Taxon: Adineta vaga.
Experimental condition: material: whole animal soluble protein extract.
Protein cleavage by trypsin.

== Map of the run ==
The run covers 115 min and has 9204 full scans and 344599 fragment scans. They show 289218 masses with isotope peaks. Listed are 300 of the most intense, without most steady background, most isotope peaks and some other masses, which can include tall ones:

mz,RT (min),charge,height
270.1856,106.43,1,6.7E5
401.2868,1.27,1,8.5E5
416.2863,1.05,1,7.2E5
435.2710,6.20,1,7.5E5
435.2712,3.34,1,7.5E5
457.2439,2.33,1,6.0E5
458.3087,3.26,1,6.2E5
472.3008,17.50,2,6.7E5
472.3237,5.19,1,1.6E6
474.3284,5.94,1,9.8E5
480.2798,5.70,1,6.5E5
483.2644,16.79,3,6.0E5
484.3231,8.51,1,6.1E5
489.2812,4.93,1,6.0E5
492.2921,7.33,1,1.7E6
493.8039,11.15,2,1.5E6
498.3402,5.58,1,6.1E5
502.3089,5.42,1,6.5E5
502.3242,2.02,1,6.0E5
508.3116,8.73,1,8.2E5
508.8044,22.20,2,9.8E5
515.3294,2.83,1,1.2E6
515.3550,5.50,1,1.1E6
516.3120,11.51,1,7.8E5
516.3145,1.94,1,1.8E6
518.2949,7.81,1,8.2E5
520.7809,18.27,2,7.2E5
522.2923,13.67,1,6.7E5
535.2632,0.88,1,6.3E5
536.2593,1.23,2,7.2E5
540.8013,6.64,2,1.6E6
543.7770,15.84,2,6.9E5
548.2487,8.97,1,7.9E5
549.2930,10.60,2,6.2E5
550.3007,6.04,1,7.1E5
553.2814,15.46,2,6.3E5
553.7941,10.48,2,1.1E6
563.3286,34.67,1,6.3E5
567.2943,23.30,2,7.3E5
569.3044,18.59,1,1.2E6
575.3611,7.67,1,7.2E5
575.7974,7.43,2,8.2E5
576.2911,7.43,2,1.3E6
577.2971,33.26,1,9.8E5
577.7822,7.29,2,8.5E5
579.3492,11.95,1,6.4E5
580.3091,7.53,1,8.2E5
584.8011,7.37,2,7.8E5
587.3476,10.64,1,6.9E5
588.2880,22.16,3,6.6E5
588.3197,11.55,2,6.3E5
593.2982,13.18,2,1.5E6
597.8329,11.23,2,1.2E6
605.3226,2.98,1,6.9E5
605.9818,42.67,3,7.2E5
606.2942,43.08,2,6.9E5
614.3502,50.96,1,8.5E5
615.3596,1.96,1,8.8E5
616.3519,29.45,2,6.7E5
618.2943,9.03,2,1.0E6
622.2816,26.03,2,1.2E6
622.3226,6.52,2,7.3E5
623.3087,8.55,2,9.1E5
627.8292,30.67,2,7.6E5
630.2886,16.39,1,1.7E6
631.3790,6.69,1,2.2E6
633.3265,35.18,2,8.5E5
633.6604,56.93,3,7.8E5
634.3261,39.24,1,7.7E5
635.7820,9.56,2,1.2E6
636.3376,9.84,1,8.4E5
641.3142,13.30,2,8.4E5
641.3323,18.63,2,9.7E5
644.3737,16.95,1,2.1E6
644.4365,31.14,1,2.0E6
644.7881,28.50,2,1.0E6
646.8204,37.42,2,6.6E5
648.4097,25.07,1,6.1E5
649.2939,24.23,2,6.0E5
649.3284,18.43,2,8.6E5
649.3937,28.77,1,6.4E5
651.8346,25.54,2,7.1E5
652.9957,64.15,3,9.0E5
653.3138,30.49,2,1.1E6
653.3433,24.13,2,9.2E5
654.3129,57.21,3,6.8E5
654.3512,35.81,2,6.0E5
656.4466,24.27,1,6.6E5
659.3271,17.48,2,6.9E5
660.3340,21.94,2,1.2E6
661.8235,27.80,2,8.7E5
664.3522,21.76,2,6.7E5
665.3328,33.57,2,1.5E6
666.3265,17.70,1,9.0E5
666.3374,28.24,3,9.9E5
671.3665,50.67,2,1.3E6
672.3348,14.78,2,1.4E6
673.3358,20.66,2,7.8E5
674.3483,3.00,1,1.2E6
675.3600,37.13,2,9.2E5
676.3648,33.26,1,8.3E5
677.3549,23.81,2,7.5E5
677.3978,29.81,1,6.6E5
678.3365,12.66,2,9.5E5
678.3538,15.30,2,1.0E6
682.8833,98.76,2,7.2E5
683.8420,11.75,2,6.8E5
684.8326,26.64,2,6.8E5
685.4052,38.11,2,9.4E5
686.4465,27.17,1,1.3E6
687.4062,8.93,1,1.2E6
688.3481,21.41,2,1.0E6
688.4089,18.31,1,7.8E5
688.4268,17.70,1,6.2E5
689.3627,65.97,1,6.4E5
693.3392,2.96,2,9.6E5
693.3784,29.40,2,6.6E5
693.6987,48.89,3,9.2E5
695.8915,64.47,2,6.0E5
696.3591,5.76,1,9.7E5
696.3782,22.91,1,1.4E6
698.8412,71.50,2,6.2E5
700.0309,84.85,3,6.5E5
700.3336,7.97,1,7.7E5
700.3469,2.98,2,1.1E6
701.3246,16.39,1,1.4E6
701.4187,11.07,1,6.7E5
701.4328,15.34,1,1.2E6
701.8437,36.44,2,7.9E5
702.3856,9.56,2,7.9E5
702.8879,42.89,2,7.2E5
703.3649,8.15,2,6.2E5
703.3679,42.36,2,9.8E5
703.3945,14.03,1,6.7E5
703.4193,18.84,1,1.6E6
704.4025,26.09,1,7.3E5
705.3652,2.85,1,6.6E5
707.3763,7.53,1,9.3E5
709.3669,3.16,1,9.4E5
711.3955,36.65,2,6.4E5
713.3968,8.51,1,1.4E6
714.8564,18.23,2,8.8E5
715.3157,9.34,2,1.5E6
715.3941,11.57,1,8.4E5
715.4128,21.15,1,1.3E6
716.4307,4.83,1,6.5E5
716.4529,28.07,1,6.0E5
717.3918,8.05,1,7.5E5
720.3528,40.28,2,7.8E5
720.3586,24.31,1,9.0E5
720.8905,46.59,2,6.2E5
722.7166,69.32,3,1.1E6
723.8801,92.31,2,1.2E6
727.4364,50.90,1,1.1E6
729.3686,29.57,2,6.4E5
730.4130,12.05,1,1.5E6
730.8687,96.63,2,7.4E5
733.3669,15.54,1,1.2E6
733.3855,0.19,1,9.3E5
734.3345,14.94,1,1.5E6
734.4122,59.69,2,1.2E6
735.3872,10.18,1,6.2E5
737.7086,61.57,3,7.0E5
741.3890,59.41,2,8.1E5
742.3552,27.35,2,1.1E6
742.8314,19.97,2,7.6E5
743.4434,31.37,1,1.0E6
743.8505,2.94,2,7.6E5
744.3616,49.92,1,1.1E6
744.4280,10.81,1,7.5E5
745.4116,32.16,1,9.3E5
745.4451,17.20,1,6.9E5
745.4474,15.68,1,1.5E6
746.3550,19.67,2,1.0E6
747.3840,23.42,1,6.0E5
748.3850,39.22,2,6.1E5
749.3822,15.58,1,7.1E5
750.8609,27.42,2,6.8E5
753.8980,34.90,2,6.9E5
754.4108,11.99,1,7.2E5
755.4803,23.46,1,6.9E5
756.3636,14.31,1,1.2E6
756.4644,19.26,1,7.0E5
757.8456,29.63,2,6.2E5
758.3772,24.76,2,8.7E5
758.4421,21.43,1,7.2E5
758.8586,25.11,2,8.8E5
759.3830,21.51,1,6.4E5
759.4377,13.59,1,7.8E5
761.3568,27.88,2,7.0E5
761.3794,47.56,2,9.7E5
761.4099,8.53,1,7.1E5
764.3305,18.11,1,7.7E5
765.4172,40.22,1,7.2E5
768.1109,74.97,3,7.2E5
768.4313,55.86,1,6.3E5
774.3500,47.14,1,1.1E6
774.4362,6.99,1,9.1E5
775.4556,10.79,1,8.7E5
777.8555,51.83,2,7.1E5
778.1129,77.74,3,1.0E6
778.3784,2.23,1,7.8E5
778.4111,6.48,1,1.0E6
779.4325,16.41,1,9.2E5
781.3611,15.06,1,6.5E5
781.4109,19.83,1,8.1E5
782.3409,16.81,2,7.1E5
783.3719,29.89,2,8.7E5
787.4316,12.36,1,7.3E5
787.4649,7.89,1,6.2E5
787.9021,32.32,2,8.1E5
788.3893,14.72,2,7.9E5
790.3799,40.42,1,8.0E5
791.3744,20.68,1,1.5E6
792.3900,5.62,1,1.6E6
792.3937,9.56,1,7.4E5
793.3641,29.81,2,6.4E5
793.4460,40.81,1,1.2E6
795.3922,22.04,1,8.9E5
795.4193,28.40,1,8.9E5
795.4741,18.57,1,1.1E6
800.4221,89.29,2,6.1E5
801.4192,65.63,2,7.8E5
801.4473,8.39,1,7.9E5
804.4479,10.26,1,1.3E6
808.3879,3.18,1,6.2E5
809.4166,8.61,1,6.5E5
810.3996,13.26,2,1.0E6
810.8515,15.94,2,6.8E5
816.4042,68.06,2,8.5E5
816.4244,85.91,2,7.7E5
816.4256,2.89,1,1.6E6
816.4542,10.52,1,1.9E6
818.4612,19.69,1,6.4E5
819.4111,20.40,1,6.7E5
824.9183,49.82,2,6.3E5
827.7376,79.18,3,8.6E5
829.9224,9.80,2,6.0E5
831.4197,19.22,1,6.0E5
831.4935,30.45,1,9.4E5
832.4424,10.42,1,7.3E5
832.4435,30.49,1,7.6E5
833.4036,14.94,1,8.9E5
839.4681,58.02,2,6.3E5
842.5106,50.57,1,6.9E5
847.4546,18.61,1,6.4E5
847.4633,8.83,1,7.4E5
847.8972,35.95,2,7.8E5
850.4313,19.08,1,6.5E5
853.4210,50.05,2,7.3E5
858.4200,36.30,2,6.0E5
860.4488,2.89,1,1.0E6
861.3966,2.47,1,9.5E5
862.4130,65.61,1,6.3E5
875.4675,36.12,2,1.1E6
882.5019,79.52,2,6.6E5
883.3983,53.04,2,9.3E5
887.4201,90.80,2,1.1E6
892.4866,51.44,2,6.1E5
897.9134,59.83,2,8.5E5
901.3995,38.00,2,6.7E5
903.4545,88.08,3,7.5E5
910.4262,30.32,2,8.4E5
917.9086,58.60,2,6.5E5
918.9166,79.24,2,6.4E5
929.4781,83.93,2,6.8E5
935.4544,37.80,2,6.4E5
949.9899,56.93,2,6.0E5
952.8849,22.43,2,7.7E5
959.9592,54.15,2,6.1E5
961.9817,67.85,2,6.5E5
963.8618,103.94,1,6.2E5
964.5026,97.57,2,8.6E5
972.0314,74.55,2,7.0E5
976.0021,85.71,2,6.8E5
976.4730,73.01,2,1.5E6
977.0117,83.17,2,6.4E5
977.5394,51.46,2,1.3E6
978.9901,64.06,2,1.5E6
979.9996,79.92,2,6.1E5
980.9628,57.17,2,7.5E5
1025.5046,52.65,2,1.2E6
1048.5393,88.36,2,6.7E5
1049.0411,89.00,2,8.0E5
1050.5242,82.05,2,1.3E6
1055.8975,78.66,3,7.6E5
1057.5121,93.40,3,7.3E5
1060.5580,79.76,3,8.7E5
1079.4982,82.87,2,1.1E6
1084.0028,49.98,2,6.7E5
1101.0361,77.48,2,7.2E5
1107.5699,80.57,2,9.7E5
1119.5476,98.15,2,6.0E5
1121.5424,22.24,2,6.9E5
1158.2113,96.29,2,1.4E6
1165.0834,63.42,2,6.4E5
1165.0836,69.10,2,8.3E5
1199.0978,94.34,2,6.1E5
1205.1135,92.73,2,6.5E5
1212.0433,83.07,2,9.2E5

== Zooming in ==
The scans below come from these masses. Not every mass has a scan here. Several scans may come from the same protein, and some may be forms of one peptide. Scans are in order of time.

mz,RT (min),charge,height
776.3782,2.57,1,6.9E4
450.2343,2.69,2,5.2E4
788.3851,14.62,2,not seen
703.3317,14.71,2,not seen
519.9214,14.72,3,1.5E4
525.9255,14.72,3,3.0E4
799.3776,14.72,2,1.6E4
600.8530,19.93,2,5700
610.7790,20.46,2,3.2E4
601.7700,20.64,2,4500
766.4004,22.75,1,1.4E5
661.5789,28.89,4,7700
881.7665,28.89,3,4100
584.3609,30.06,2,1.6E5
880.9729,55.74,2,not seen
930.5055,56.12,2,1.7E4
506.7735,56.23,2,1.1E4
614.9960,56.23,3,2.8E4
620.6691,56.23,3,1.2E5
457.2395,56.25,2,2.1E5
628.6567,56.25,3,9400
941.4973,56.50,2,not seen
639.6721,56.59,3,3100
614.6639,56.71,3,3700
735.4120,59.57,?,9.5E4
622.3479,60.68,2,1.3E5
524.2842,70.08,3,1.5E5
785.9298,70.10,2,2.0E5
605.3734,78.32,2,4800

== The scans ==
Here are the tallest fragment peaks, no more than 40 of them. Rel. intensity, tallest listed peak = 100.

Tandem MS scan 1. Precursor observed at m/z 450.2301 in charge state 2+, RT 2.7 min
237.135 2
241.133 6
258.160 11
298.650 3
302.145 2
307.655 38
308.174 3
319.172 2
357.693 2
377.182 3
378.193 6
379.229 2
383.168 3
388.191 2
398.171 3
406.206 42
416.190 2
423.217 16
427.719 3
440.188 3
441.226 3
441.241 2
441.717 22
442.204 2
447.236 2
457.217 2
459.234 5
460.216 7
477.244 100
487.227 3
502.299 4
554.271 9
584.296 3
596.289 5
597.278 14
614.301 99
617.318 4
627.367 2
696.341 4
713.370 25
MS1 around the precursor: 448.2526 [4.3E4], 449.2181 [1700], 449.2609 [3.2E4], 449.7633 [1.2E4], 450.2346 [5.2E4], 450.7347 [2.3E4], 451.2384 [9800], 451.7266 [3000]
Annotation:
- 237.135: int. VH
- 258.160: a2
- 298.650: y6-18^2
- 302.145: y3-17
- 307.655: y6^2
- 308.174: int. VHA
- 319.172: y3
- 383.168: int. HASS
- 388.191: y4-18
- 406.206: y4
- 423.217: b3
- 441.226: prec-18^2
- 441.717: prec-17^2
- 459.234: y5-18
- 460.216: y5-17
- 477.244: y5
- 596.289: y6-18
- 597.278: y6-17
- 614.301: y6
- 696.341: y7-17
- 713.370: y7
Top candidate: WVHASSGR
Estimated probability: 0.99

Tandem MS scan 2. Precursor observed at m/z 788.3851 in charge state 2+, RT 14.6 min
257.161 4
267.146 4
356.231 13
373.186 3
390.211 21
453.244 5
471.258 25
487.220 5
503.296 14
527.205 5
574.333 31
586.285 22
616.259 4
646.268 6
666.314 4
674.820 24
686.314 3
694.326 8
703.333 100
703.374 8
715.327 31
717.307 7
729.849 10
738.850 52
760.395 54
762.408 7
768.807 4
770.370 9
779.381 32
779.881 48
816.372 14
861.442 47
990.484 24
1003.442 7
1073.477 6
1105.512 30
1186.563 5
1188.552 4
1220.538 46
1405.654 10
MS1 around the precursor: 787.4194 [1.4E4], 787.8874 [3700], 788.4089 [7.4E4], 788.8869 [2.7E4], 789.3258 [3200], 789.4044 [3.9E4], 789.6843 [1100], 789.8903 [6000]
Annotation:
- 257.161: int. AGK
- 356.231: b4
- 373.186: y3-17
- 390.211: y3
- 453.244: b5-18
- 471.258: b5
- 503.296: y4
- 574.333: y5
- 586.285: b6
- 666.314: y12-17^2
- 674.820: y12^2
- 694.326: y13-18^2
- 703.333: y13^2
- 703.374: y6
- 715.327: b7
- 729.849: y14-18^2
- 738.850: y14^2
- 760.395: y7
- 779.381: prec-18^2
- 779.881: prec-17^2
- 816.372: b8
- 861.442: y8
- 990.484: y9
- 1073.477: b11
- 1105.512: y10
- 1186.563: b12
- 1220.538: y11
- 1405.654: y13
Top candidate: VAGKDDETGEALSQR
Estimated probability: 0.99

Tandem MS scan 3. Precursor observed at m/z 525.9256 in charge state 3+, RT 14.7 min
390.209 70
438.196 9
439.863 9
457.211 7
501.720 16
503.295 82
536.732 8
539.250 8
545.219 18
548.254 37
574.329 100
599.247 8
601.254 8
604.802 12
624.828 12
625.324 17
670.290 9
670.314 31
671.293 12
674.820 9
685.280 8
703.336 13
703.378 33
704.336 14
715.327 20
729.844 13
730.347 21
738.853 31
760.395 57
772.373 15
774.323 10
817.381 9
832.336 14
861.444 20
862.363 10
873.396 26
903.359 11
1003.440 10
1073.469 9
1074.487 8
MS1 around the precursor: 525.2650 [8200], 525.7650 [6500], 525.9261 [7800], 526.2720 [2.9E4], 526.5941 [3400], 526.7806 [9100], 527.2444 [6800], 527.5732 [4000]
Same neutral mass as scan 2, in a different charge state and at about the same time. Shared peaks include that scan's y4, y5, y6, y7, y8, y12^2, y13^2 and y14^2.
Annotation:
- 390.209: y3
- 501.720: b10^2
- 503.295: y4
- 574.329: y5
- 674.820: y12^2
- 703.336: y13^2
- 703.378: y6
- 715.327: b7
- 729.844: y14-18^2
- 730.347: y14-17^2
- 738.853: y14^2
- 760.395: y7
- 861.444: y8
- 873.396: b9
- 1073.469: b11
Top candidate: VAGKDDETGEALSQR
Estimated probability: 0.99

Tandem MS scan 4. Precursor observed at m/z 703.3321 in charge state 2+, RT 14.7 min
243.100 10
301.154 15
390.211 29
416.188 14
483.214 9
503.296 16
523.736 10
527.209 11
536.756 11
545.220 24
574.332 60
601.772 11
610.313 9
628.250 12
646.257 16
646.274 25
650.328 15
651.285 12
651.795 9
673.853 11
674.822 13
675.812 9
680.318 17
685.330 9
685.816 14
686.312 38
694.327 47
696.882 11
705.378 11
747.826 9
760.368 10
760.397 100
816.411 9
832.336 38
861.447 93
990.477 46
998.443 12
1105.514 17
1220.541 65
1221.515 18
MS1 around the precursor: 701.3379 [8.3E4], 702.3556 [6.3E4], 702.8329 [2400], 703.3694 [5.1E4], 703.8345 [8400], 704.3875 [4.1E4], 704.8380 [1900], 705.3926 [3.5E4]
Against scan 3, this peptide measures about 170.11 Da lighter. Shared peaks include scan 3's y3, y4, y5, y7, y8 and y12^2. Shifted by that mass: scan 3's b7 to 545.220 (b5 here).
Annotation:
- 301.154: b3
- 390.211: y3
- 503.296: y4
- 527.209: b5-18
- 545.220: b5
- 574.332: y5
- 601.772: y11-18^2
- 646.274: b6
- 674.822: y12^2
- 694.327: prec-18^2
- 760.397: y7
- 832.336: b8
- 861.447: y8
- 990.477: y9
- 998.443: b10-18
- 1105.514: y10
- 1220.541: y11
Top candidate: GKDDETGEALSQR
Estimated probability: 0.99

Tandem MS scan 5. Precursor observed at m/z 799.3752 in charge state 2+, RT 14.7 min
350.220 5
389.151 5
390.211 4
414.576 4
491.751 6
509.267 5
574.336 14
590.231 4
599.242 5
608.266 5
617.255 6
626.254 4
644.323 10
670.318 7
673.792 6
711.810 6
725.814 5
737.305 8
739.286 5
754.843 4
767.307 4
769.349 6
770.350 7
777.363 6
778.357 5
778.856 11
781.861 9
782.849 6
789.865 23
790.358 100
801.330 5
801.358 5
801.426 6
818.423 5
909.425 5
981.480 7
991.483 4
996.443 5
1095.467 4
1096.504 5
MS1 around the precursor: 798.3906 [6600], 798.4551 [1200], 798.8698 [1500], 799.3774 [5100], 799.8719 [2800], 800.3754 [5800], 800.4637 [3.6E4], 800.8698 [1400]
Annotation:
- 390.211: y3
- 574.336: y5
- 608.266: b6
- 737.305: b7
- 790.358: prec-18^2
- 1095.467: b11
Top candidate: VAGKDDETGEALSQR + a sodium ion in place of a proton (+21.982 Da) (site open)
Estimated probability: 0.40

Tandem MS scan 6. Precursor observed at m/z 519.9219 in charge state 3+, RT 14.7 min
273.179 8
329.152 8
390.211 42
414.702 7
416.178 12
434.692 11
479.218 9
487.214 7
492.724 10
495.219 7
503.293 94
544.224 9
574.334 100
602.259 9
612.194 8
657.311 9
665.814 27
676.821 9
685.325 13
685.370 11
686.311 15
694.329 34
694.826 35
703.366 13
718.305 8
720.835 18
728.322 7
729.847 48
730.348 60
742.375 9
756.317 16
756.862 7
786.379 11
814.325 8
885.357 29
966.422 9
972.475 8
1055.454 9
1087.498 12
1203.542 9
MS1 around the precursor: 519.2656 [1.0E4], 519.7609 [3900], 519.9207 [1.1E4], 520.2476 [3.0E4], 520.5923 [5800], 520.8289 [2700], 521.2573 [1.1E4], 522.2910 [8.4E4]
Annotation:
- 390.211: y3
- 416.178: int. GKDD
- 492.724: b10^2
- 503.293: y4
- 574.334: y5
- 657.311: y12-17^2
- 665.814: y12^2
- 685.325: y13-18^2
- 685.370: y6-18
- 694.329: y13^2
- 694.826: y13^2 iso1
- 703.366: y6
- 720.835: y14-18^2
- 729.847: y14^2
- 730.348: y14^2 iso1
- 742.375: y7-18
- 966.422: b10-18
- 972.475: y9
- 1055.454: b11
- 1087.498: y10
Top candidate: VAGKDDET(-18.01)GEALSQR
Estimated probability: 0.35
Other contenders: VAGKDDE(-18.01)TGEALSQR [0.20]; VAGKDDETGE(-18.01)ALSQR [0.15]; VAGKDD(-18.01)ETGEALSQR [0.15]
The doubt is over which residue is modified.

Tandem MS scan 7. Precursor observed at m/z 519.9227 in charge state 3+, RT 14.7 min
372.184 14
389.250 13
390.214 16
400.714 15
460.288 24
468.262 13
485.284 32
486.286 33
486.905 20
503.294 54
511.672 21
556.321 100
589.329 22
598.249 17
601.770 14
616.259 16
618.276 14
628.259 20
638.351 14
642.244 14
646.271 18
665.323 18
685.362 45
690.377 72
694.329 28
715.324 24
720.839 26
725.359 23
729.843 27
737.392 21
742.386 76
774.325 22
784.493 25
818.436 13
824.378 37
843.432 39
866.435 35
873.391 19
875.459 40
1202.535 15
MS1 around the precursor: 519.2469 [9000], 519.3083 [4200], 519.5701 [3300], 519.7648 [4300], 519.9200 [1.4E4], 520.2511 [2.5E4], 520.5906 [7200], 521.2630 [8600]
Annotation: none
Top candidate: unassigned

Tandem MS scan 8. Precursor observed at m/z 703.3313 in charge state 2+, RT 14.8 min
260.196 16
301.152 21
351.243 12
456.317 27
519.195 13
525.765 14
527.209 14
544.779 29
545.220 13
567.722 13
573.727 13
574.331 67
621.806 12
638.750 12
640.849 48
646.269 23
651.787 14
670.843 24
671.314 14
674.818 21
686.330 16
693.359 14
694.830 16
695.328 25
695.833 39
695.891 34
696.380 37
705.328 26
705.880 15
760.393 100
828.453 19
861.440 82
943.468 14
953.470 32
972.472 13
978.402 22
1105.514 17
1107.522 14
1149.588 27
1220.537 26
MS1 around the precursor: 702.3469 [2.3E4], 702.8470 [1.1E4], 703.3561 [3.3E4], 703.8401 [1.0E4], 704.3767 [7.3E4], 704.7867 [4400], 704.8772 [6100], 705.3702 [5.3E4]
Same precursor as scan 4 and at about the same time. Shared peaks include that scan's b5, b6, y5, y7, y8, y10, y11 and y12^2.
Annotation:
- 301.152: b3
- 527.209: b5-18
- 545.220: b5
- 574.331: y5
- 646.269: b6
- 674.818: y12^2
- 760.393: y7
- 861.440: y8
- 972.472: y9-18
- 1105.514: y10
- 1220.537: y11
Top candidate: GKDDETGEALSQR
Estimated probability: 0.99

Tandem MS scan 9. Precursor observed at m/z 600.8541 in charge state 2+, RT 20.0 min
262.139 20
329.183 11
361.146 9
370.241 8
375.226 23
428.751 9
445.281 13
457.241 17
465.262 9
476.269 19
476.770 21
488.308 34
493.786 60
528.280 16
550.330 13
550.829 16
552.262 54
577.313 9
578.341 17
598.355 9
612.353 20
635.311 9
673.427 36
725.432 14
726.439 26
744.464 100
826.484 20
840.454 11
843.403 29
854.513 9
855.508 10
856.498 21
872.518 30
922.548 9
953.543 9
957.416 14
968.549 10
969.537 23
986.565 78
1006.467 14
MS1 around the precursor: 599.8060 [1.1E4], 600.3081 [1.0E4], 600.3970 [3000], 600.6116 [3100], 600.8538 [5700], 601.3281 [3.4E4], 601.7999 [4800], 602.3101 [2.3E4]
Annotation:
- 262.139: y2
- 329.183: b3
- 375.226: y3
- 457.241: b4
- 488.308: y4
- 493.786: y8^2
- 528.280: b5
- 550.330: y9^2
- 550.829: y9^2 iso1
- 673.427: y5
- 744.464: y6
- 826.484: b7
- 854.513: y7-18
- 855.508: y7-17
- 872.518: y7
- 922.548: b8-17
- 968.549: y8-18
- 969.537: y8-17
- 986.565: y8
Top candidate: TLNQAK(+57.02)LLDK
Estimated probability: 0.90

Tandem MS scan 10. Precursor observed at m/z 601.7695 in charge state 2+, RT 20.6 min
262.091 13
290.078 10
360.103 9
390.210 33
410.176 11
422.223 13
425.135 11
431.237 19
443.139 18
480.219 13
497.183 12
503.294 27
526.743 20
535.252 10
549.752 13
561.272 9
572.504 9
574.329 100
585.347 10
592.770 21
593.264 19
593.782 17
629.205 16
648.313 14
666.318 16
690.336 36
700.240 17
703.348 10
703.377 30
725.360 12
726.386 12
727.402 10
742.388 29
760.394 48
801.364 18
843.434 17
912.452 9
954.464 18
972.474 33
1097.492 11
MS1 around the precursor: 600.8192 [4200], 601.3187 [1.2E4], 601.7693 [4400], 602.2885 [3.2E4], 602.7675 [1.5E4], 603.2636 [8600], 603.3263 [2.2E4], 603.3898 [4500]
Compared with scan 8, the neutral mass is about 203.12 Da lighter. Shared peaks include scan 8's y5 and y7. Moved by the same mass: that scan's b6 to 443.139 (b4 here).
Annotation:
- 360.103: b3
- 390.210: y3
- 422.223: y8^2
- 425.135: b4-18
- 443.139: b4
- 503.294: y4
- 535.252: y10-18^2
- 574.329: y5
- 592.770: prec-18^2
- 629.205: b6
- 700.240: b7
- 703.377: y6
- 742.388: y7-18
- 760.394: y7
- 843.434: y8
- 954.464: y9-18
- 972.474: y9
Top candidate: DDET(-18.01)GEALSQR
Estimated probability: 0.90

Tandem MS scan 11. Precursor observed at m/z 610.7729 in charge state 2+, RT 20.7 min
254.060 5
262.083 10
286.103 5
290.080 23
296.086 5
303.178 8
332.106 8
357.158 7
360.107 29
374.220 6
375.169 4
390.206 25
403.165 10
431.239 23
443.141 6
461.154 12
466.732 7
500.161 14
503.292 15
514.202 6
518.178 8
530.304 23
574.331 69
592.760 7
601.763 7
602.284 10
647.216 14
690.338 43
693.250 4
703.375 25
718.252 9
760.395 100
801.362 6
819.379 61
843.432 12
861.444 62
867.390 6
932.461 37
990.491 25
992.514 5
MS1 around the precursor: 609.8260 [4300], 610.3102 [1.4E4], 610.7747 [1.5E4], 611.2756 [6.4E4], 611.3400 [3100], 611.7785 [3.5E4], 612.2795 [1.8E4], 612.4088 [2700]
Relative to scan 10, the neutral mass is about 18.01 Da heavier. Recurring here: that scan's b3, y3, y4, y5, y6 and y7. Moved by the same mass: scan 10's b4 to 461.154, b6 to 647.216, b7 to 718.252, y8 to 861.444, y9 to 990.491.
Annotation:
- 303.178: y2
- 332.106: a3
- 360.107: b3
- 390.206: y3
- 443.141: b4-18
- 461.154: b4
- 500.161: b5-18
- 503.292: y4
- 518.178: b5
- 574.331: y5
- 601.763: prec-18^2
- 647.216: b6
- 703.375: y6
- 718.252: b7
- 760.395: y7
- 843.432: y8-18
- 861.444: y8
- 990.491: y9
Top candidate: DDETGEALSQR
Estimated probability: 0.99

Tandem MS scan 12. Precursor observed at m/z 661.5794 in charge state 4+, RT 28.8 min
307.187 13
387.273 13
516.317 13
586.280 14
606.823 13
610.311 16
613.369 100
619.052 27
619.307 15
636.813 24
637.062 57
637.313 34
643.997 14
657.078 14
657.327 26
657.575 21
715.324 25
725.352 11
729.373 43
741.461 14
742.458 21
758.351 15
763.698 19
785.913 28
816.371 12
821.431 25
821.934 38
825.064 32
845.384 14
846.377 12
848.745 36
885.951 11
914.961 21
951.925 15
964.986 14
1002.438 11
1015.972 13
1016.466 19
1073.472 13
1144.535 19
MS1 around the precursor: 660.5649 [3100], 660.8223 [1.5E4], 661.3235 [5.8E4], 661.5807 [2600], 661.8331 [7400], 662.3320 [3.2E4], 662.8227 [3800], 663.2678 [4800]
Relative to scan 2, the neutral mass is about 1067.53 Da heavier. The peaks in common include scan 2's b6, b7, b8 and b11.
Annotation:
- 307.187: y5^2
- 387.273: y3
- 516.317: y4
- 586.280: b6
- 613.369: y5
- 619.052: y22^4
- 619.307: y22^4 iso1
- 636.813: y23^4
- 637.062: y23^4 iso1
- 637.313: y23^4 iso2
- 657.078: prec-18^4
- 657.327: prec-17^4
- 657.575: prec-17^4 iso1
- 715.324: b7
- 729.373: y12^2
- 741.461: y6
- 785.913: y13^2
- 816.371: b8
- 821.431: y14^2
- 821.934: y14^2 iso1
- 825.064: y22^3
- 848.745: y23^3
- 885.951: y15^2
- 951.925: b18^2
- 964.986: y17^2
- 1002.438: b10
- 1015.972: b19^2
- 1016.466: b19^2 iso1
- 1073.472: b11
- 1144.535: y20^2
Top candidate: VAGKDDETGEALSQRDDDKPEVIR
Estimated probability: 0.99

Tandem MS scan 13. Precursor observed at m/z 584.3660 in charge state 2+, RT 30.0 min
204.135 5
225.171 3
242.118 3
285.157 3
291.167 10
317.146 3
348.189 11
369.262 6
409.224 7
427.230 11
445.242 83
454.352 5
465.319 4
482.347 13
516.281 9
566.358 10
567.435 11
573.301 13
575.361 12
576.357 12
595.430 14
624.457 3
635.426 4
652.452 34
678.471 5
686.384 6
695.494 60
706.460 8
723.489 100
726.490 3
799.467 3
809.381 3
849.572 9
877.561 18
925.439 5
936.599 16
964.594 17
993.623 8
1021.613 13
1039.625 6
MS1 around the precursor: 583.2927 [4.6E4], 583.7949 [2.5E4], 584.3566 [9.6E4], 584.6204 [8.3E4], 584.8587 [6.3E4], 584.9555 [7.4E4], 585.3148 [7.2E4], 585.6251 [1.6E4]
Annotation:
- 204.135: y2
- 291.167: y3
- 348.189: y4
- 369.262: b3
- 427.230: y5-18
- 445.242: y5
- 454.352: a4
- 465.319: b4-17
- 482.347: b4
- 516.281: y6
- 567.435: a5
- 573.301: y7
- 575.361: prec-18^2
- 595.430: b5
- 624.457: a6
- 635.426: b6-17
- 652.452: b6
- 686.384: y8
- 695.494: a7
- 706.460: b7-17
- 723.489: b7
- 799.467: y9
- 849.572: a9
- 877.561: b9
- 936.599: a10
- 964.594: b10
- 993.623: a11
- 1021.613: b11
Top candidate: RLVILGAPGSGK
Estimated probability: 0.99

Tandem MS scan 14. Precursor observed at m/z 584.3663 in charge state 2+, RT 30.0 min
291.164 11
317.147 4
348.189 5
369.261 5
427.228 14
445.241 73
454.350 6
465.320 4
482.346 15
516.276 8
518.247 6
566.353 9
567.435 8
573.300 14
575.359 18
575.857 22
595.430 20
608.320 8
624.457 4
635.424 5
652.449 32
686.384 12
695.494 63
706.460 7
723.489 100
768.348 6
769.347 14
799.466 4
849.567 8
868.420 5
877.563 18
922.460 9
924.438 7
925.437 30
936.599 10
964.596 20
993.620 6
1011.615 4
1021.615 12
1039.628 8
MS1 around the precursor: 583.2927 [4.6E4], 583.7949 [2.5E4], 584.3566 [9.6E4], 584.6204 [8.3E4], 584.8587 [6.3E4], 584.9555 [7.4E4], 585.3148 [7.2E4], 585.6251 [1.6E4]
The same precursor as scan 13 and at about the same time. The peaks in common include scan 13's b11, y3, y4, y5, y6, y7, y8 and y9.
Annotation:
- 291.164: y3
- 348.189: y4
- 369.261: b3
- 427.228: y5-18
- 445.241: y5
- 454.350: a4
- 465.320: b4-17
- 482.346: b4
- 516.276: y6
- 567.435: a5
- 573.300: y7
- 575.359: prec-18^2
- 575.857: prec-17^2
- 595.430: b5
- 624.457: a6
- 635.424: b6-17
- 652.449: b6
- 686.384: y8
- 695.494: a7
- 706.460: b7-17
- 723.489: b7
- 799.466: y9
- 849.567: a9
- 877.563: b9
- 936.599: a10
- 964.596: b10
- 993.620: a11
- 1011.615: y11
- 1021.615: b11
Top candidate: RLVILGAPGSGK
Estimated probability: 0.99

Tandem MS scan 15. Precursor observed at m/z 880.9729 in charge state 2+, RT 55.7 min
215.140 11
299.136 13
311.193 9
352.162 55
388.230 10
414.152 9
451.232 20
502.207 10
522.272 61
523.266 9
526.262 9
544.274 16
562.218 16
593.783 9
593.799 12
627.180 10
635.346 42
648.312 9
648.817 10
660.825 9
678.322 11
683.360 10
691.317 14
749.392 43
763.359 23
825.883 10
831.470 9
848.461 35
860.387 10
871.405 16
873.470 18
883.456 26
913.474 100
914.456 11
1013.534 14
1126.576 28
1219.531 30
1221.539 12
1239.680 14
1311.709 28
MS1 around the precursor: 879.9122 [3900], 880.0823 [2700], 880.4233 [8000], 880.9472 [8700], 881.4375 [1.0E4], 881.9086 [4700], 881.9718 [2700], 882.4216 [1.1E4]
Annotation:
- 352.162: b3
- 388.230: y3
- 451.232: b4
- 522.272: b5
- 635.346: b6
- 749.392: b7
- 848.461: b8
- 913.474: y8
- 1126.576: y10
- 1239.680: y11
Top candidate: DHVVALNVPADEIVNR
Estimated probability: 0.90

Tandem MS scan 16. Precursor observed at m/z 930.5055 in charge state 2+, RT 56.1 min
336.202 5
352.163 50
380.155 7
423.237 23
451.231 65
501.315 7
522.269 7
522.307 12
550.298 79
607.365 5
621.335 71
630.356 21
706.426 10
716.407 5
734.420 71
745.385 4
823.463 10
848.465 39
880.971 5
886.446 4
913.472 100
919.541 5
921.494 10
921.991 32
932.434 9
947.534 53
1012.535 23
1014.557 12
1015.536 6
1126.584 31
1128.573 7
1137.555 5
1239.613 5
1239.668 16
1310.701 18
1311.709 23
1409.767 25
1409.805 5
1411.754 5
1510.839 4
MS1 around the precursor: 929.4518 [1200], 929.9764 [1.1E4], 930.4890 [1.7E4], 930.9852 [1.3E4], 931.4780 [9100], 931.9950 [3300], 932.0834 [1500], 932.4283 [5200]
Against scan 15, the neutral mass is about 99.07 Da heavier. The peaks in common include scan 15's y8, y10 and y11. Moved by the same mass: that scan's b3 to 451.231 (b4 here), b4 to 550.298 (b5 here), b5 to 621.335 (b6 here), b6 to 734.420 (b7 here), b7 to 848.465 (b8 here).
Annotation:
- 336.202: int. HVV
- 352.163: b3
- 423.237: a4
- 451.231: b4
- 501.315: y4
- 522.307: a5
- 550.298: b5
- 621.335: b6
- 630.356: y5
- 706.426: a7
- 716.407: b7-18
- 734.420: b7
- 745.385: y6
- 823.463: y15^2
- 848.465: b8
- 880.971: y16^2
- 913.472: y8
- 919.541: a9
- 921.494: prec-18^2
- 921.991: prec-17^2
- 947.534: b9
- 1012.535: y9
- 1126.584: y10
- 1239.668: y11
- 1310.701: y12
- 1311.709: y12 iso1
- 1409.767: y13
Top candidate: VDHVVALNVPADEIVNR
Estimated probability: 0.99

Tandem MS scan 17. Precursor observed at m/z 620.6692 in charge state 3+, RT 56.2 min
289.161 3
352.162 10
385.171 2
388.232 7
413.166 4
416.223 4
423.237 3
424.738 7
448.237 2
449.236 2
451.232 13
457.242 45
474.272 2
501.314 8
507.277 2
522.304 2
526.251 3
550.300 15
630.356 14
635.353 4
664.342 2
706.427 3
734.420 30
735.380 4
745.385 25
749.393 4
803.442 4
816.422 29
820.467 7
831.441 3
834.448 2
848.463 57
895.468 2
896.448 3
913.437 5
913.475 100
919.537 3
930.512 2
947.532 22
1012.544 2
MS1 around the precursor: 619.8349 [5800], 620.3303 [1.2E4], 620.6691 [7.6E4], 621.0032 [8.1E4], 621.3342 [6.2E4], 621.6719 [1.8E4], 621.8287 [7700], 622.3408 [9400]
Same neutral mass as scan 16, at another charge and at about the same time. Shared peaks include that scan's b7, b8, b9, y4, y5, y6, y8 and y9.
Annotation:
- 289.161: y2
- 352.162: b3
- 388.232: y3
- 413.166: int. PADE
- 416.223: b8-17^2
- 423.237: a4
- 424.738: b8^2
- 448.237: y8-18^2
- 451.232: b4
- 457.242: y8^2
- 474.272: b9^2
- 501.314: y4
- 522.304: a5
- 526.251: int. PADEI
- 550.300: b5
- 630.356: y5
- 706.427: a7
- 734.420: b7
- 745.385: y6
- 816.422: y7
- 820.467: a8
- 831.441: b8-17
- 834.448: b16-18^2
- 848.463: b8
- 895.468: y8-18
- 896.448: y8-17
- 913.475: y8
- 919.537: a9
- 930.512: b9-17
- 947.532: b9
- 1012.544: y9
Top candidate: VDHVVALNVPADEIVNR
Estimated probability: 0.99

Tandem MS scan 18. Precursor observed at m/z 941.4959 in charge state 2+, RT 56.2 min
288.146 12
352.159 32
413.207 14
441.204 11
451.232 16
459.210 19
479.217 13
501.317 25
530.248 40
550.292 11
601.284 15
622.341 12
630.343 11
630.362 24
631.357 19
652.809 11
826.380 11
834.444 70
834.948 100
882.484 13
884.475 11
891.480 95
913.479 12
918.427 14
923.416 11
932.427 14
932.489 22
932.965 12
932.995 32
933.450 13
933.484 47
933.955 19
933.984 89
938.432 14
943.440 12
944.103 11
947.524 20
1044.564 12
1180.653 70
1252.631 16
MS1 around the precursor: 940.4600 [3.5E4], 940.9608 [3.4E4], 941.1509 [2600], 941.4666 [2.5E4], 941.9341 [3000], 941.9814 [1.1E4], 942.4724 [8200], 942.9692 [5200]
Compared with scan 16, this peptide measures about 21.98 Da heavier. Recurring here: scan 16's b3, b4, b5, b9, y4 and y5. Moved by the same mass, divided by the ion's charge: scan 16's y15^2 to 834.444.
Annotation:
- 352.159: b3
- 451.232: b4
- 501.317: y4
- 550.292: b5
- 630.362: y5
- 834.444: y15^2
- 834.948: y15^2 iso1
- 918.427: y8-17
- 932.489: prec-18^2
- 932.965: prec-17^2
- 932.995: prec-18^2 iso1
- 947.524: b9
- 1044.564: b10
- 1252.631: b12
Top candidate: VDHVVALNVPADEIVNR with a sodium ion in place of a proton (+21.982 Da) (unlocalised)
Estimated probability: 0.90

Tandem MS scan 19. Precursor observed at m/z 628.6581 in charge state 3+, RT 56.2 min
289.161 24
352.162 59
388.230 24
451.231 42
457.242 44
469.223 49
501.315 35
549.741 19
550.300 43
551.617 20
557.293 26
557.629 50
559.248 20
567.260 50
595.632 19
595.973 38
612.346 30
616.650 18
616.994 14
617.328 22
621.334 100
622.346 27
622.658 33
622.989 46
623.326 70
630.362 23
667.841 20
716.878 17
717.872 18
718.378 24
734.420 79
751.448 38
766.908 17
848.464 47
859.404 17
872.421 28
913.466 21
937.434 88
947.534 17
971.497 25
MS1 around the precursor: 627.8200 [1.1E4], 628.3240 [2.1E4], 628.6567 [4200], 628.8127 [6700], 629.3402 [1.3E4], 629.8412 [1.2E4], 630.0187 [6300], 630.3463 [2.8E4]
Relative to scan 16, the neutral mass is about 23.96 Da heavier. Recurring here: that scan's b4, b5, b6, b7, b8, b9, y4 and y5. Moved by the same mass: scan 16's y8 to 937.434.
Annotation:
- 289.161: y2
- 352.162: b3
- 388.230: y3
- 451.231: b4
- 469.223: y8^2
- 501.315: y4
- 550.300: b5
- 557.293: y15^3
- 557.629: y15^3 iso1
- 567.260: y10-17^2
- 595.632: y16^3
- 612.346: y5-18
- 621.334: b6
- 622.658: prec-18^3
- 622.989: prec-17^3
- 623.326: prec-17^3 iso1
- 630.362: y5
- 667.841: y12^2
- 734.420: b7
- 766.908: y14^2
- 848.464: b8
- 937.434: y8
- 947.534: b9
Top candidate: VDHVVALNVPADEIVNR, carrying an aluminium ion in place of three protons (+23.958 Da) at an undetermined site
Estimated probability: 0.90

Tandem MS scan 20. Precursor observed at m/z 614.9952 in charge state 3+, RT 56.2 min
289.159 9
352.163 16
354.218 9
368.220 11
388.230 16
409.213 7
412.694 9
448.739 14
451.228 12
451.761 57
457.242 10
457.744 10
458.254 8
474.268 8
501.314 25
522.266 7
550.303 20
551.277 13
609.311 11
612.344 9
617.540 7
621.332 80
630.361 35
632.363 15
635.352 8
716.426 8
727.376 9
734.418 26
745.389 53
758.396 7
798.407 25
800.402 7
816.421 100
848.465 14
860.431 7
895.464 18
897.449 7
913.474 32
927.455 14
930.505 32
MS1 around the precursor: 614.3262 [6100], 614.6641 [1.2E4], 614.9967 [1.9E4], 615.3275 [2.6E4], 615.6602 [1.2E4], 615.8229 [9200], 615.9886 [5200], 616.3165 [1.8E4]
Annotation:
- 289.159: y2
- 352.163: b3
- 388.230: y3
- 451.228: b4
- 457.242: y8^2
- 457.744: y8^2 iso1
- 501.314: y4
- 550.303: b5
- 609.311: prec-17^3
- 612.344: y5-18
- 621.332: b6
- 630.361: y5
- 727.376: y6-18
- 734.418: b7
- 745.389: y6
- 798.407: y7-18
- 816.421: y7
- 895.464: y8-18
- 913.474: y8
- 930.505: b9
Top candidate: VDHVVALN(-17.03)VPADEIVNR
Estimated probability: 0.45

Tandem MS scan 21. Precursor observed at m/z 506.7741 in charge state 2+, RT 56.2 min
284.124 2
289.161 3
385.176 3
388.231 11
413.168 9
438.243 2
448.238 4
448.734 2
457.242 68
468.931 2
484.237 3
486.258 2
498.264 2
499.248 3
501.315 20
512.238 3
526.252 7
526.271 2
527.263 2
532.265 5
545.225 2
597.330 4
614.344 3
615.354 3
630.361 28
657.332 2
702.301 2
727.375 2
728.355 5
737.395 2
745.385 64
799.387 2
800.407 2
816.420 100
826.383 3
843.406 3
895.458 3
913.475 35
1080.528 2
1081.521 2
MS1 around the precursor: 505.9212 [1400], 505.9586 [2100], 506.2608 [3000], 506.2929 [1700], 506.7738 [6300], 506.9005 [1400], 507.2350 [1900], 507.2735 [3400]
Against scan 17, this peptide measures about 847.45 Da lighter. The two peak together, so the shorter may have broken off the longer in the ion source. The peaks in common include that scan's y2, y3, y4, y5, y6, y7, y8 and y8^2.
Annotation:
- 284.124: int. PAD
- 289.161: y2
- 388.231: y3
- 413.168: int. PADE
- 448.238: y8-18^2
- 448.734: y8-17^2
- 457.242: y8^2
- 498.264: prec-17^2
- 501.315: y4
- 512.238: b5
- 526.252: int. PADEI
- 630.361: y5
- 727.375: y6-18
- 728.355: y6-17
- 745.385: y6
- 799.387: y7-17
- 816.420: y7
- 895.458: y8-18
- 913.475: y8
Top candidate: VPADEIVNR
Estimated probability: 0.99

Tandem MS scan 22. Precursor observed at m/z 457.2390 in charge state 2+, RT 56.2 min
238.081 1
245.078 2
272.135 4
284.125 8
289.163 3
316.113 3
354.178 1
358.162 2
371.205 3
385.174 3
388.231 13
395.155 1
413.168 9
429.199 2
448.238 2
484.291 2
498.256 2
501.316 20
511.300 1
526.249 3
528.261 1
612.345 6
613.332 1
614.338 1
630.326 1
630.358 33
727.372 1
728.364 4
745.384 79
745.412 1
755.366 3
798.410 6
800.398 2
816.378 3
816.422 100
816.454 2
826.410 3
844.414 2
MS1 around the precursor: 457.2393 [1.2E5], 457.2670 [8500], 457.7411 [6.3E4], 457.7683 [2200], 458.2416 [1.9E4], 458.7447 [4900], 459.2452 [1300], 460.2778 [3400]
Relative to scan 21, the neutral mass is about 99.07 Da lighter. The two peak together, so the shorter may have broken off the longer in the ion source. The peaks in common include scan 21's y2, y3, y4, y5, y6 and y7. Moved by the same mass: scan 21's b5 to 413.168 (b4 here).
Annotation:
- 245.078: int. DE
- 272.135: y2-17
- 284.125: b3
- 289.163: y2
- 316.113: int. ADE
- 358.162: int. DEI
- 371.205: y3-17
- 385.174: a4
- 388.231: y3
- 395.155: b4-18
- 413.168: b4
- 429.199: int. ADEI
- 448.238: prec-18^2
- 484.291: y4-17
- 498.256: a5
- 501.316: y4
- 526.249: b5
- 612.345: y5-18
- 613.332: y5-17
- 630.358: y5
- 727.372: y6-18
- 728.364: y6-17
- 745.384: y6
- 798.410: y7-18
- 816.422: y7
Top candidate: PADEIVNR
Estimated probability: 0.99

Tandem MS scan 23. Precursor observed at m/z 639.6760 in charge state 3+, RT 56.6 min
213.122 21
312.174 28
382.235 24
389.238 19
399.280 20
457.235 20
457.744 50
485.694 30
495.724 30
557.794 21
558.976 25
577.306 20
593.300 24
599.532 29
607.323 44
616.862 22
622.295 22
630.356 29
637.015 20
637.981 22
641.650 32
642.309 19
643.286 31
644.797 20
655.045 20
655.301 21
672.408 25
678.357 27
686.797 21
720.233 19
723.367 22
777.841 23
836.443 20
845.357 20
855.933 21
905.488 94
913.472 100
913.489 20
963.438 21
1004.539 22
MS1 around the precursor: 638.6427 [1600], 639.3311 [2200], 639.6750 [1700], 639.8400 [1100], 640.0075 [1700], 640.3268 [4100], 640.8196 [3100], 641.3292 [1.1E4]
Annotation:
- 457.235: y8^2
- 607.323: b5
- 630.356: y5
- 678.357: b6
- 905.488: b8
- 913.472: y8
- 1004.539: b9
Top candidate: VDH(+57.02)VVALNVPADEIVNR
Estimated probability: 0.30
Other contenders: VD(+57.02)HVVALNVPADEIVNR [0.05]
The doubt is over which residue is modified.

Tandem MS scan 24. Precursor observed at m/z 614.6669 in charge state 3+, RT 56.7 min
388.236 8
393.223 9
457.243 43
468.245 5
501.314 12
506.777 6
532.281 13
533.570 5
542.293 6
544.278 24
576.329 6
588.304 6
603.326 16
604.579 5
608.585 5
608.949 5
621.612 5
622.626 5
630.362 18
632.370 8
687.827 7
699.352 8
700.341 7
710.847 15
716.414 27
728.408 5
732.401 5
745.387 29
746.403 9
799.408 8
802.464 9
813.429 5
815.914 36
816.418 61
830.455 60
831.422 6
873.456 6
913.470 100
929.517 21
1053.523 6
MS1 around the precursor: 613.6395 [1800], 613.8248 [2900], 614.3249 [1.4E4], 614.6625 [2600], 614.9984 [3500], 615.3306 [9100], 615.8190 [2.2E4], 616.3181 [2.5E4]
Relative to scan 17, this peptide measures about 18.01 Da lighter. The peaks in common include scan 17's y3, y4, y5, y6, y7, y8 and y8^2. Shifted by that mass: that scan's b5 to 532.281, b7 to 716.414, b8 to 830.455, b9 to 929.517.
Annotation:
- 388.236: y3
- 457.243: y8^2
- 501.314: y4
- 506.777: y9^2
- 532.281: b5
- 603.326: b6
- 630.362: y5
- 716.414: b7
- 745.387: y6
- 746.403: y14-17^2
- 799.408: y7-17
- 802.464: a8
- 813.429: b8-17
- 816.418: y7
- 830.455: b8
- 913.470: y8
- 929.517: b9
Top candidate: VD(-18.01)HVVALNVPADEIVNR
Estimated probability: 0.85

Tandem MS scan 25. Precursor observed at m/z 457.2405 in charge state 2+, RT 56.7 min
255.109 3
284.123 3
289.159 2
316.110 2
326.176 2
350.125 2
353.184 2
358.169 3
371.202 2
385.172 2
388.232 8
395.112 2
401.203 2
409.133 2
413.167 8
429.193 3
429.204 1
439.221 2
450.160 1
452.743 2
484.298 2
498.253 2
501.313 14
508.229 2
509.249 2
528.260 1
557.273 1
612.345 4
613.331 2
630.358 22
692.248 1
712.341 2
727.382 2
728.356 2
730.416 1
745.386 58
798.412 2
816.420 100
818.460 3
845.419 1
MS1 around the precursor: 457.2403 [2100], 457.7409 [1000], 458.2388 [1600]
Same precursor as scan 22 and at about the same time. The peaks in common include that scan's b3, b4, y2, y3, y4, y5, y6 and y7.
Annotation:
- 284.123: b3
- 289.159: y2
- 371.202: y3-17
- 385.172: a4
- 388.232: y3
- 413.167: b4
- 501.313: y4
- 612.345: y5-18
- 613.331: y5-17
- 630.358: y5
- 727.382: y6-18
- 728.356: y6-17
- 745.386: y6
- 798.412: y7-18
- 816.420: y7
Top candidate: PADEIVNR
Estimated probability: 0.99

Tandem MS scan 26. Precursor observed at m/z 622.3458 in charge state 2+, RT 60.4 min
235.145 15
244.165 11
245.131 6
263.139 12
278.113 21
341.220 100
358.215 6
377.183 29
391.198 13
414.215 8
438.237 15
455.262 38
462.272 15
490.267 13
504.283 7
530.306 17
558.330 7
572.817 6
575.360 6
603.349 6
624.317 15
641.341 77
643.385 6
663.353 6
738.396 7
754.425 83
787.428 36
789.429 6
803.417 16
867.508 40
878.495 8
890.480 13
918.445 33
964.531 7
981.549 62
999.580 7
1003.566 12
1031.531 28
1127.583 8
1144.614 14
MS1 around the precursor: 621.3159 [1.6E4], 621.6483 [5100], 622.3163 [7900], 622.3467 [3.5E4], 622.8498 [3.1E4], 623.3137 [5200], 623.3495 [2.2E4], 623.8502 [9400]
Annotation:
- 235.145: a2
- 244.165: y2
- 245.131: b2-18
- 263.139: b2
- 278.113: int. YN
- 341.220: y3
- 377.183: b3
- 391.198: int. YNL
- 414.215: int. LWN
- 438.237: y4-17
- 455.262: y4
- 462.272: a4
- 490.267: b4
- 504.283: int. YNLL
- 572.817: y9^2
- 575.360: a5
- 603.349: b5
- 624.317: y5-17
- 641.341: y5
- 754.425: y6
- 789.429: b6
- 867.508: y7
- 964.531: y8-17
- 981.549: y8
- 1127.583: y9-17
- 1144.614: y9
Top candidate: VYNLLWNPPK
Estimated probability: 0.99

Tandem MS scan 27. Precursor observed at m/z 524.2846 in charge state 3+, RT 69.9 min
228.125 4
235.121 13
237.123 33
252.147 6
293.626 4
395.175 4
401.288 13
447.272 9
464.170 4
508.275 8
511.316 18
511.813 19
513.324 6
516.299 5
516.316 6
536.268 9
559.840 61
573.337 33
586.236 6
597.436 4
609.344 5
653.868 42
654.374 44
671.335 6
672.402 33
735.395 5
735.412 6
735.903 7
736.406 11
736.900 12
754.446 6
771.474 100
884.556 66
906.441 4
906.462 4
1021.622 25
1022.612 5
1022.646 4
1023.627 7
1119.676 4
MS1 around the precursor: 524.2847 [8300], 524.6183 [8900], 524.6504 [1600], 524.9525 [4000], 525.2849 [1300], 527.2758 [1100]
Annotation: none
Top candidate: no confident match

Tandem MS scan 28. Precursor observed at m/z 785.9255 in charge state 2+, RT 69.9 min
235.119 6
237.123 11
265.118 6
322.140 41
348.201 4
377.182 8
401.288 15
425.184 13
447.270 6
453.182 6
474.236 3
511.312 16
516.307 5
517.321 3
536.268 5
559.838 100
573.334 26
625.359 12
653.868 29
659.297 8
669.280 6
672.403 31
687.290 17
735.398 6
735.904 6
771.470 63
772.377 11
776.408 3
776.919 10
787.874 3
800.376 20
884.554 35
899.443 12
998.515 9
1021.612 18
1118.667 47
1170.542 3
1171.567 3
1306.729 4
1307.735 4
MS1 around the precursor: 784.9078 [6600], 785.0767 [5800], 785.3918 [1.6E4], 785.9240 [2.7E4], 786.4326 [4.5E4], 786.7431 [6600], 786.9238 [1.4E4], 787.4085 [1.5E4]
Annotation: none
Top candidate: unknown

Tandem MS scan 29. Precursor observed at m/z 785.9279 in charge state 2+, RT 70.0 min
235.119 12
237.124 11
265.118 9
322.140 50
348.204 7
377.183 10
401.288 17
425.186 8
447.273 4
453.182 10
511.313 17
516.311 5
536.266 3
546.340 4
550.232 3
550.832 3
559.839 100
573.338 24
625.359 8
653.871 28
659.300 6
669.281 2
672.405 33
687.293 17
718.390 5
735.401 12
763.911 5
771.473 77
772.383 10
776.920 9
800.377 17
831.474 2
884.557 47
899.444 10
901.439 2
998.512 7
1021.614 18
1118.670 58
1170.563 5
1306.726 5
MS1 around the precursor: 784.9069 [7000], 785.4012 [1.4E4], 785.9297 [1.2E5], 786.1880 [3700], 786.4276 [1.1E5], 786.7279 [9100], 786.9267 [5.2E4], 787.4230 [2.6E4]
Annotation: none
Top candidate: none found

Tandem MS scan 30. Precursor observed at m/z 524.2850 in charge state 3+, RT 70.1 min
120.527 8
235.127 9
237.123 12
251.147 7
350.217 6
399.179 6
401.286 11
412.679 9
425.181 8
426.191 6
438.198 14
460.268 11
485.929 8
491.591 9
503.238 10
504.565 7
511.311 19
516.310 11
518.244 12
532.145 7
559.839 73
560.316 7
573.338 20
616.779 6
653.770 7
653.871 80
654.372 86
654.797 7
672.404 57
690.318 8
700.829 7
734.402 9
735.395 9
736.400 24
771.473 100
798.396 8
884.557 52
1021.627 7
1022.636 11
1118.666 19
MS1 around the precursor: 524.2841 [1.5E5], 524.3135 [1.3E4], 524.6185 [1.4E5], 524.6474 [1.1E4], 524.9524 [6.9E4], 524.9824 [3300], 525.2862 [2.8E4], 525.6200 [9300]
Annotation: none
Top candidate: no peptide assigned

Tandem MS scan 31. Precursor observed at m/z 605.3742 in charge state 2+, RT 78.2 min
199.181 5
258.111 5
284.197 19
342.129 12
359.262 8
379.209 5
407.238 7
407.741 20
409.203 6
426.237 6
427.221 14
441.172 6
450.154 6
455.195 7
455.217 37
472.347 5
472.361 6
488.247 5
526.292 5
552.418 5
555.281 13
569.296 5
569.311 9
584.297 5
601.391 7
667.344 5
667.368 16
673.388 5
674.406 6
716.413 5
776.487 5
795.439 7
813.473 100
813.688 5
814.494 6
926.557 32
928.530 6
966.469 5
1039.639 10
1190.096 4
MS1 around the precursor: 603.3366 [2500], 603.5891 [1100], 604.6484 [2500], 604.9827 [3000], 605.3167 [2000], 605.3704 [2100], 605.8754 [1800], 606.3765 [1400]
Annotation:
- 284.197: b3
- 342.129: int. PDE
- 359.262: y3
- 407.238: y7^2
- 472.347: y4
- 601.391: y5
- 667.368: int. PDELVL
- 716.413: y6
- 813.473: y7
- 926.557: y8
- 1039.639: y9
Top candidate: GLLLPDELVLK
Estimated probability: 0.99

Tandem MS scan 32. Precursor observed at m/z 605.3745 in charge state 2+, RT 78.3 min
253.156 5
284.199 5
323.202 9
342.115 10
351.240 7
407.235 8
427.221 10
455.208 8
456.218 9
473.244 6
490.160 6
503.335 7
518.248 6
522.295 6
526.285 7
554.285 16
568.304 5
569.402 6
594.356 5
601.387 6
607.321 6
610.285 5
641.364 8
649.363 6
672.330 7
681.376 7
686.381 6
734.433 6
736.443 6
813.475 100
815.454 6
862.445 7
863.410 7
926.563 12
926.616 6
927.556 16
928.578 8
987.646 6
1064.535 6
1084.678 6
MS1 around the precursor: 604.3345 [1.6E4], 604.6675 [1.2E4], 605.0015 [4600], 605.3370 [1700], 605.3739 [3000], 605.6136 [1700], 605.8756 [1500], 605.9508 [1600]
Same precursor as scan 31 and at about the same time. Shared peaks include scan 31's b3, y5, y7, y7^2 and y8.
Annotation:
- 284.199: b3
- 407.235: y7^2
- 554.285: int. PDELV
- 601.387: y5
- 813.475: y7
- 926.563: y8
Top candidate: GLLLPDELVLK
Estimated probability: 0.90

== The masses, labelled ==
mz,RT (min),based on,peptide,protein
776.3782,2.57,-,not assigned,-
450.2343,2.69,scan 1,WVHASSGR,"GTP:AMP phosphotransferase, mitochondrial (A0A814I2B4)"
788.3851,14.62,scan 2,VAGKDDETGEALSQR,"a variant or close relative of GTP:AMP phosphotransferase, mitochondrial (A0A814I2B4)"
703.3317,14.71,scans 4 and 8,GKDDETGEALSQR,"a variant or close relative of GTP:AMP phosphotransferase, mitochondrial (A0A814I2B4)"
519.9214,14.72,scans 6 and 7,VAGKDDET(-18.01)GEALSQR (site uncertain),"a variant or close relative of GTP:AMP phosphotransferase, mitochondrial (A0A814I2B4)"
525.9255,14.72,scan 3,VAGKDDETGEALSQR,"a variant or close relative of GTP:AMP phosphotransferase, mitochondrial (A0A814I2B4)"
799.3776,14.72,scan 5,VAGKDDETGEALSQR + a sodium ion in place of a proton (+21.982 Da) (site open) (only a guess),"a variant or close relative of GTP:AMP phosphotransferase, mitochondrial (A0A814I2B4), if the peptide is right"
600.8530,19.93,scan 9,TLNQAK(+57.02)LLDK,"GTP:AMP phosphotransferase, mitochondrial (A0A814I2B4)"
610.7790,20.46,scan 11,DDETGEALSQR,"a variant or close relative of GTP:AMP phosphotransferase, mitochondrial (A0A814I2B4)"
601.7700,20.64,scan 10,DDET(-18.01)GEALSQR,"a variant or close relative of GTP:AMP phosphotransferase, mitochondrial (A0A814I2B4)"
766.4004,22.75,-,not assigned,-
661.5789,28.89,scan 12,VAGKDDETGEALSQRDDDKPEVIR,"a variant or close relative of GTP:AMP phosphotransferase, mitochondrial (A0A814I2B4)"
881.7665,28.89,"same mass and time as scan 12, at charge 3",VAGKDDETGEALSQRDDDKPEVIR,"a variant or close relative of GTP:AMP phosphotransferase, mitochondrial (A0A814I2B4)"
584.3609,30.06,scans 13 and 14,RLVILGAPGSGK,"GTP:AMP phosphotransferase, mitochondrial (A0A814I2B4)"
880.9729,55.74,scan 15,DHVVALNVPADEIVNR,"GTP:AMP phosphotransferase, mitochondrial (A0A814I2B4)"
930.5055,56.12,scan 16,VDHVVALNVPADEIVNR,"GTP:AMP phosphotransferase, mitochondrial (A0A814I2B4)"
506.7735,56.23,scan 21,VPADEIVNR,"GTP:AMP phosphotransferase, mitochondrial (A0A814I2B4)"
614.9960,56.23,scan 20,VDHVVALN(-17.03)VPADEIVNR (only a guess),"GTP:AMP phosphotransferase, mitochondrial (A0A814I2B4), if the peptide is right"
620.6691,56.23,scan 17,VDHVVALNVPADEIVNR,"GTP:AMP phosphotransferase, mitochondrial (A0A814I2B4)"
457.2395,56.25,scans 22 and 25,PADEIVNR,"GTP:AMP phosphotransferase, mitochondrial (A0A814I2B4)"
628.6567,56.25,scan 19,VDHVVALNVPADEIVNR with an aluminium ion in place of three protons (+23.958 Da) (unlocalised),"GTP:AMP phosphotransferase, mitochondrial (A0A814I2B4)"
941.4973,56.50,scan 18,VDHVVALNVPADEIVNR with a sodium ion in place of a proton (+21.982 Da); the site is not settled,"GTP:AMP phosphotransferase, mitochondrial (A0A814I2B4)"
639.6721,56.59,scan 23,VDH(+57.02)VVALNVPADEIVNR (only a guess),"GTP:AMP phosphotransferase, mitochondrial (A0A814I2B4), if the peptide is right"
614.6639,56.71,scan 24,VD(-18.01)HVVALNVPADEIVNR,"GTP:AMP phosphotransferase, mitochondrial (A0A814I2B4)"
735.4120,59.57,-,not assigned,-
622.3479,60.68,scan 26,VYNLLWNPPK,"GTP:AMP phosphotransferase, mitochondrial (A0A814I2B4)"
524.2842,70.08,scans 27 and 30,not assigned,-
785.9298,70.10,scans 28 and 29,not assigned,-
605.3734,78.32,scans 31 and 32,GLLLPDELVLK,"GTP:AMP phosphotransferase, mitochondrial (A0A814I2B4)"

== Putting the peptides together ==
- Scans 1, 2, 3, 4, 6, 8, 9, 10, 11, 12, 13, 14, 15, 16, 17, 18, 19, 21, 22, 24, 25, 26, 31 and 32: 13 peptides of GTP:AMP phosphotransferase, mitochondrial (XAT740_LOCUS14113, A0A814I2B4, Adineta ricciae) or of its close relatives. Scans 5, 20 and 23 may belong here too.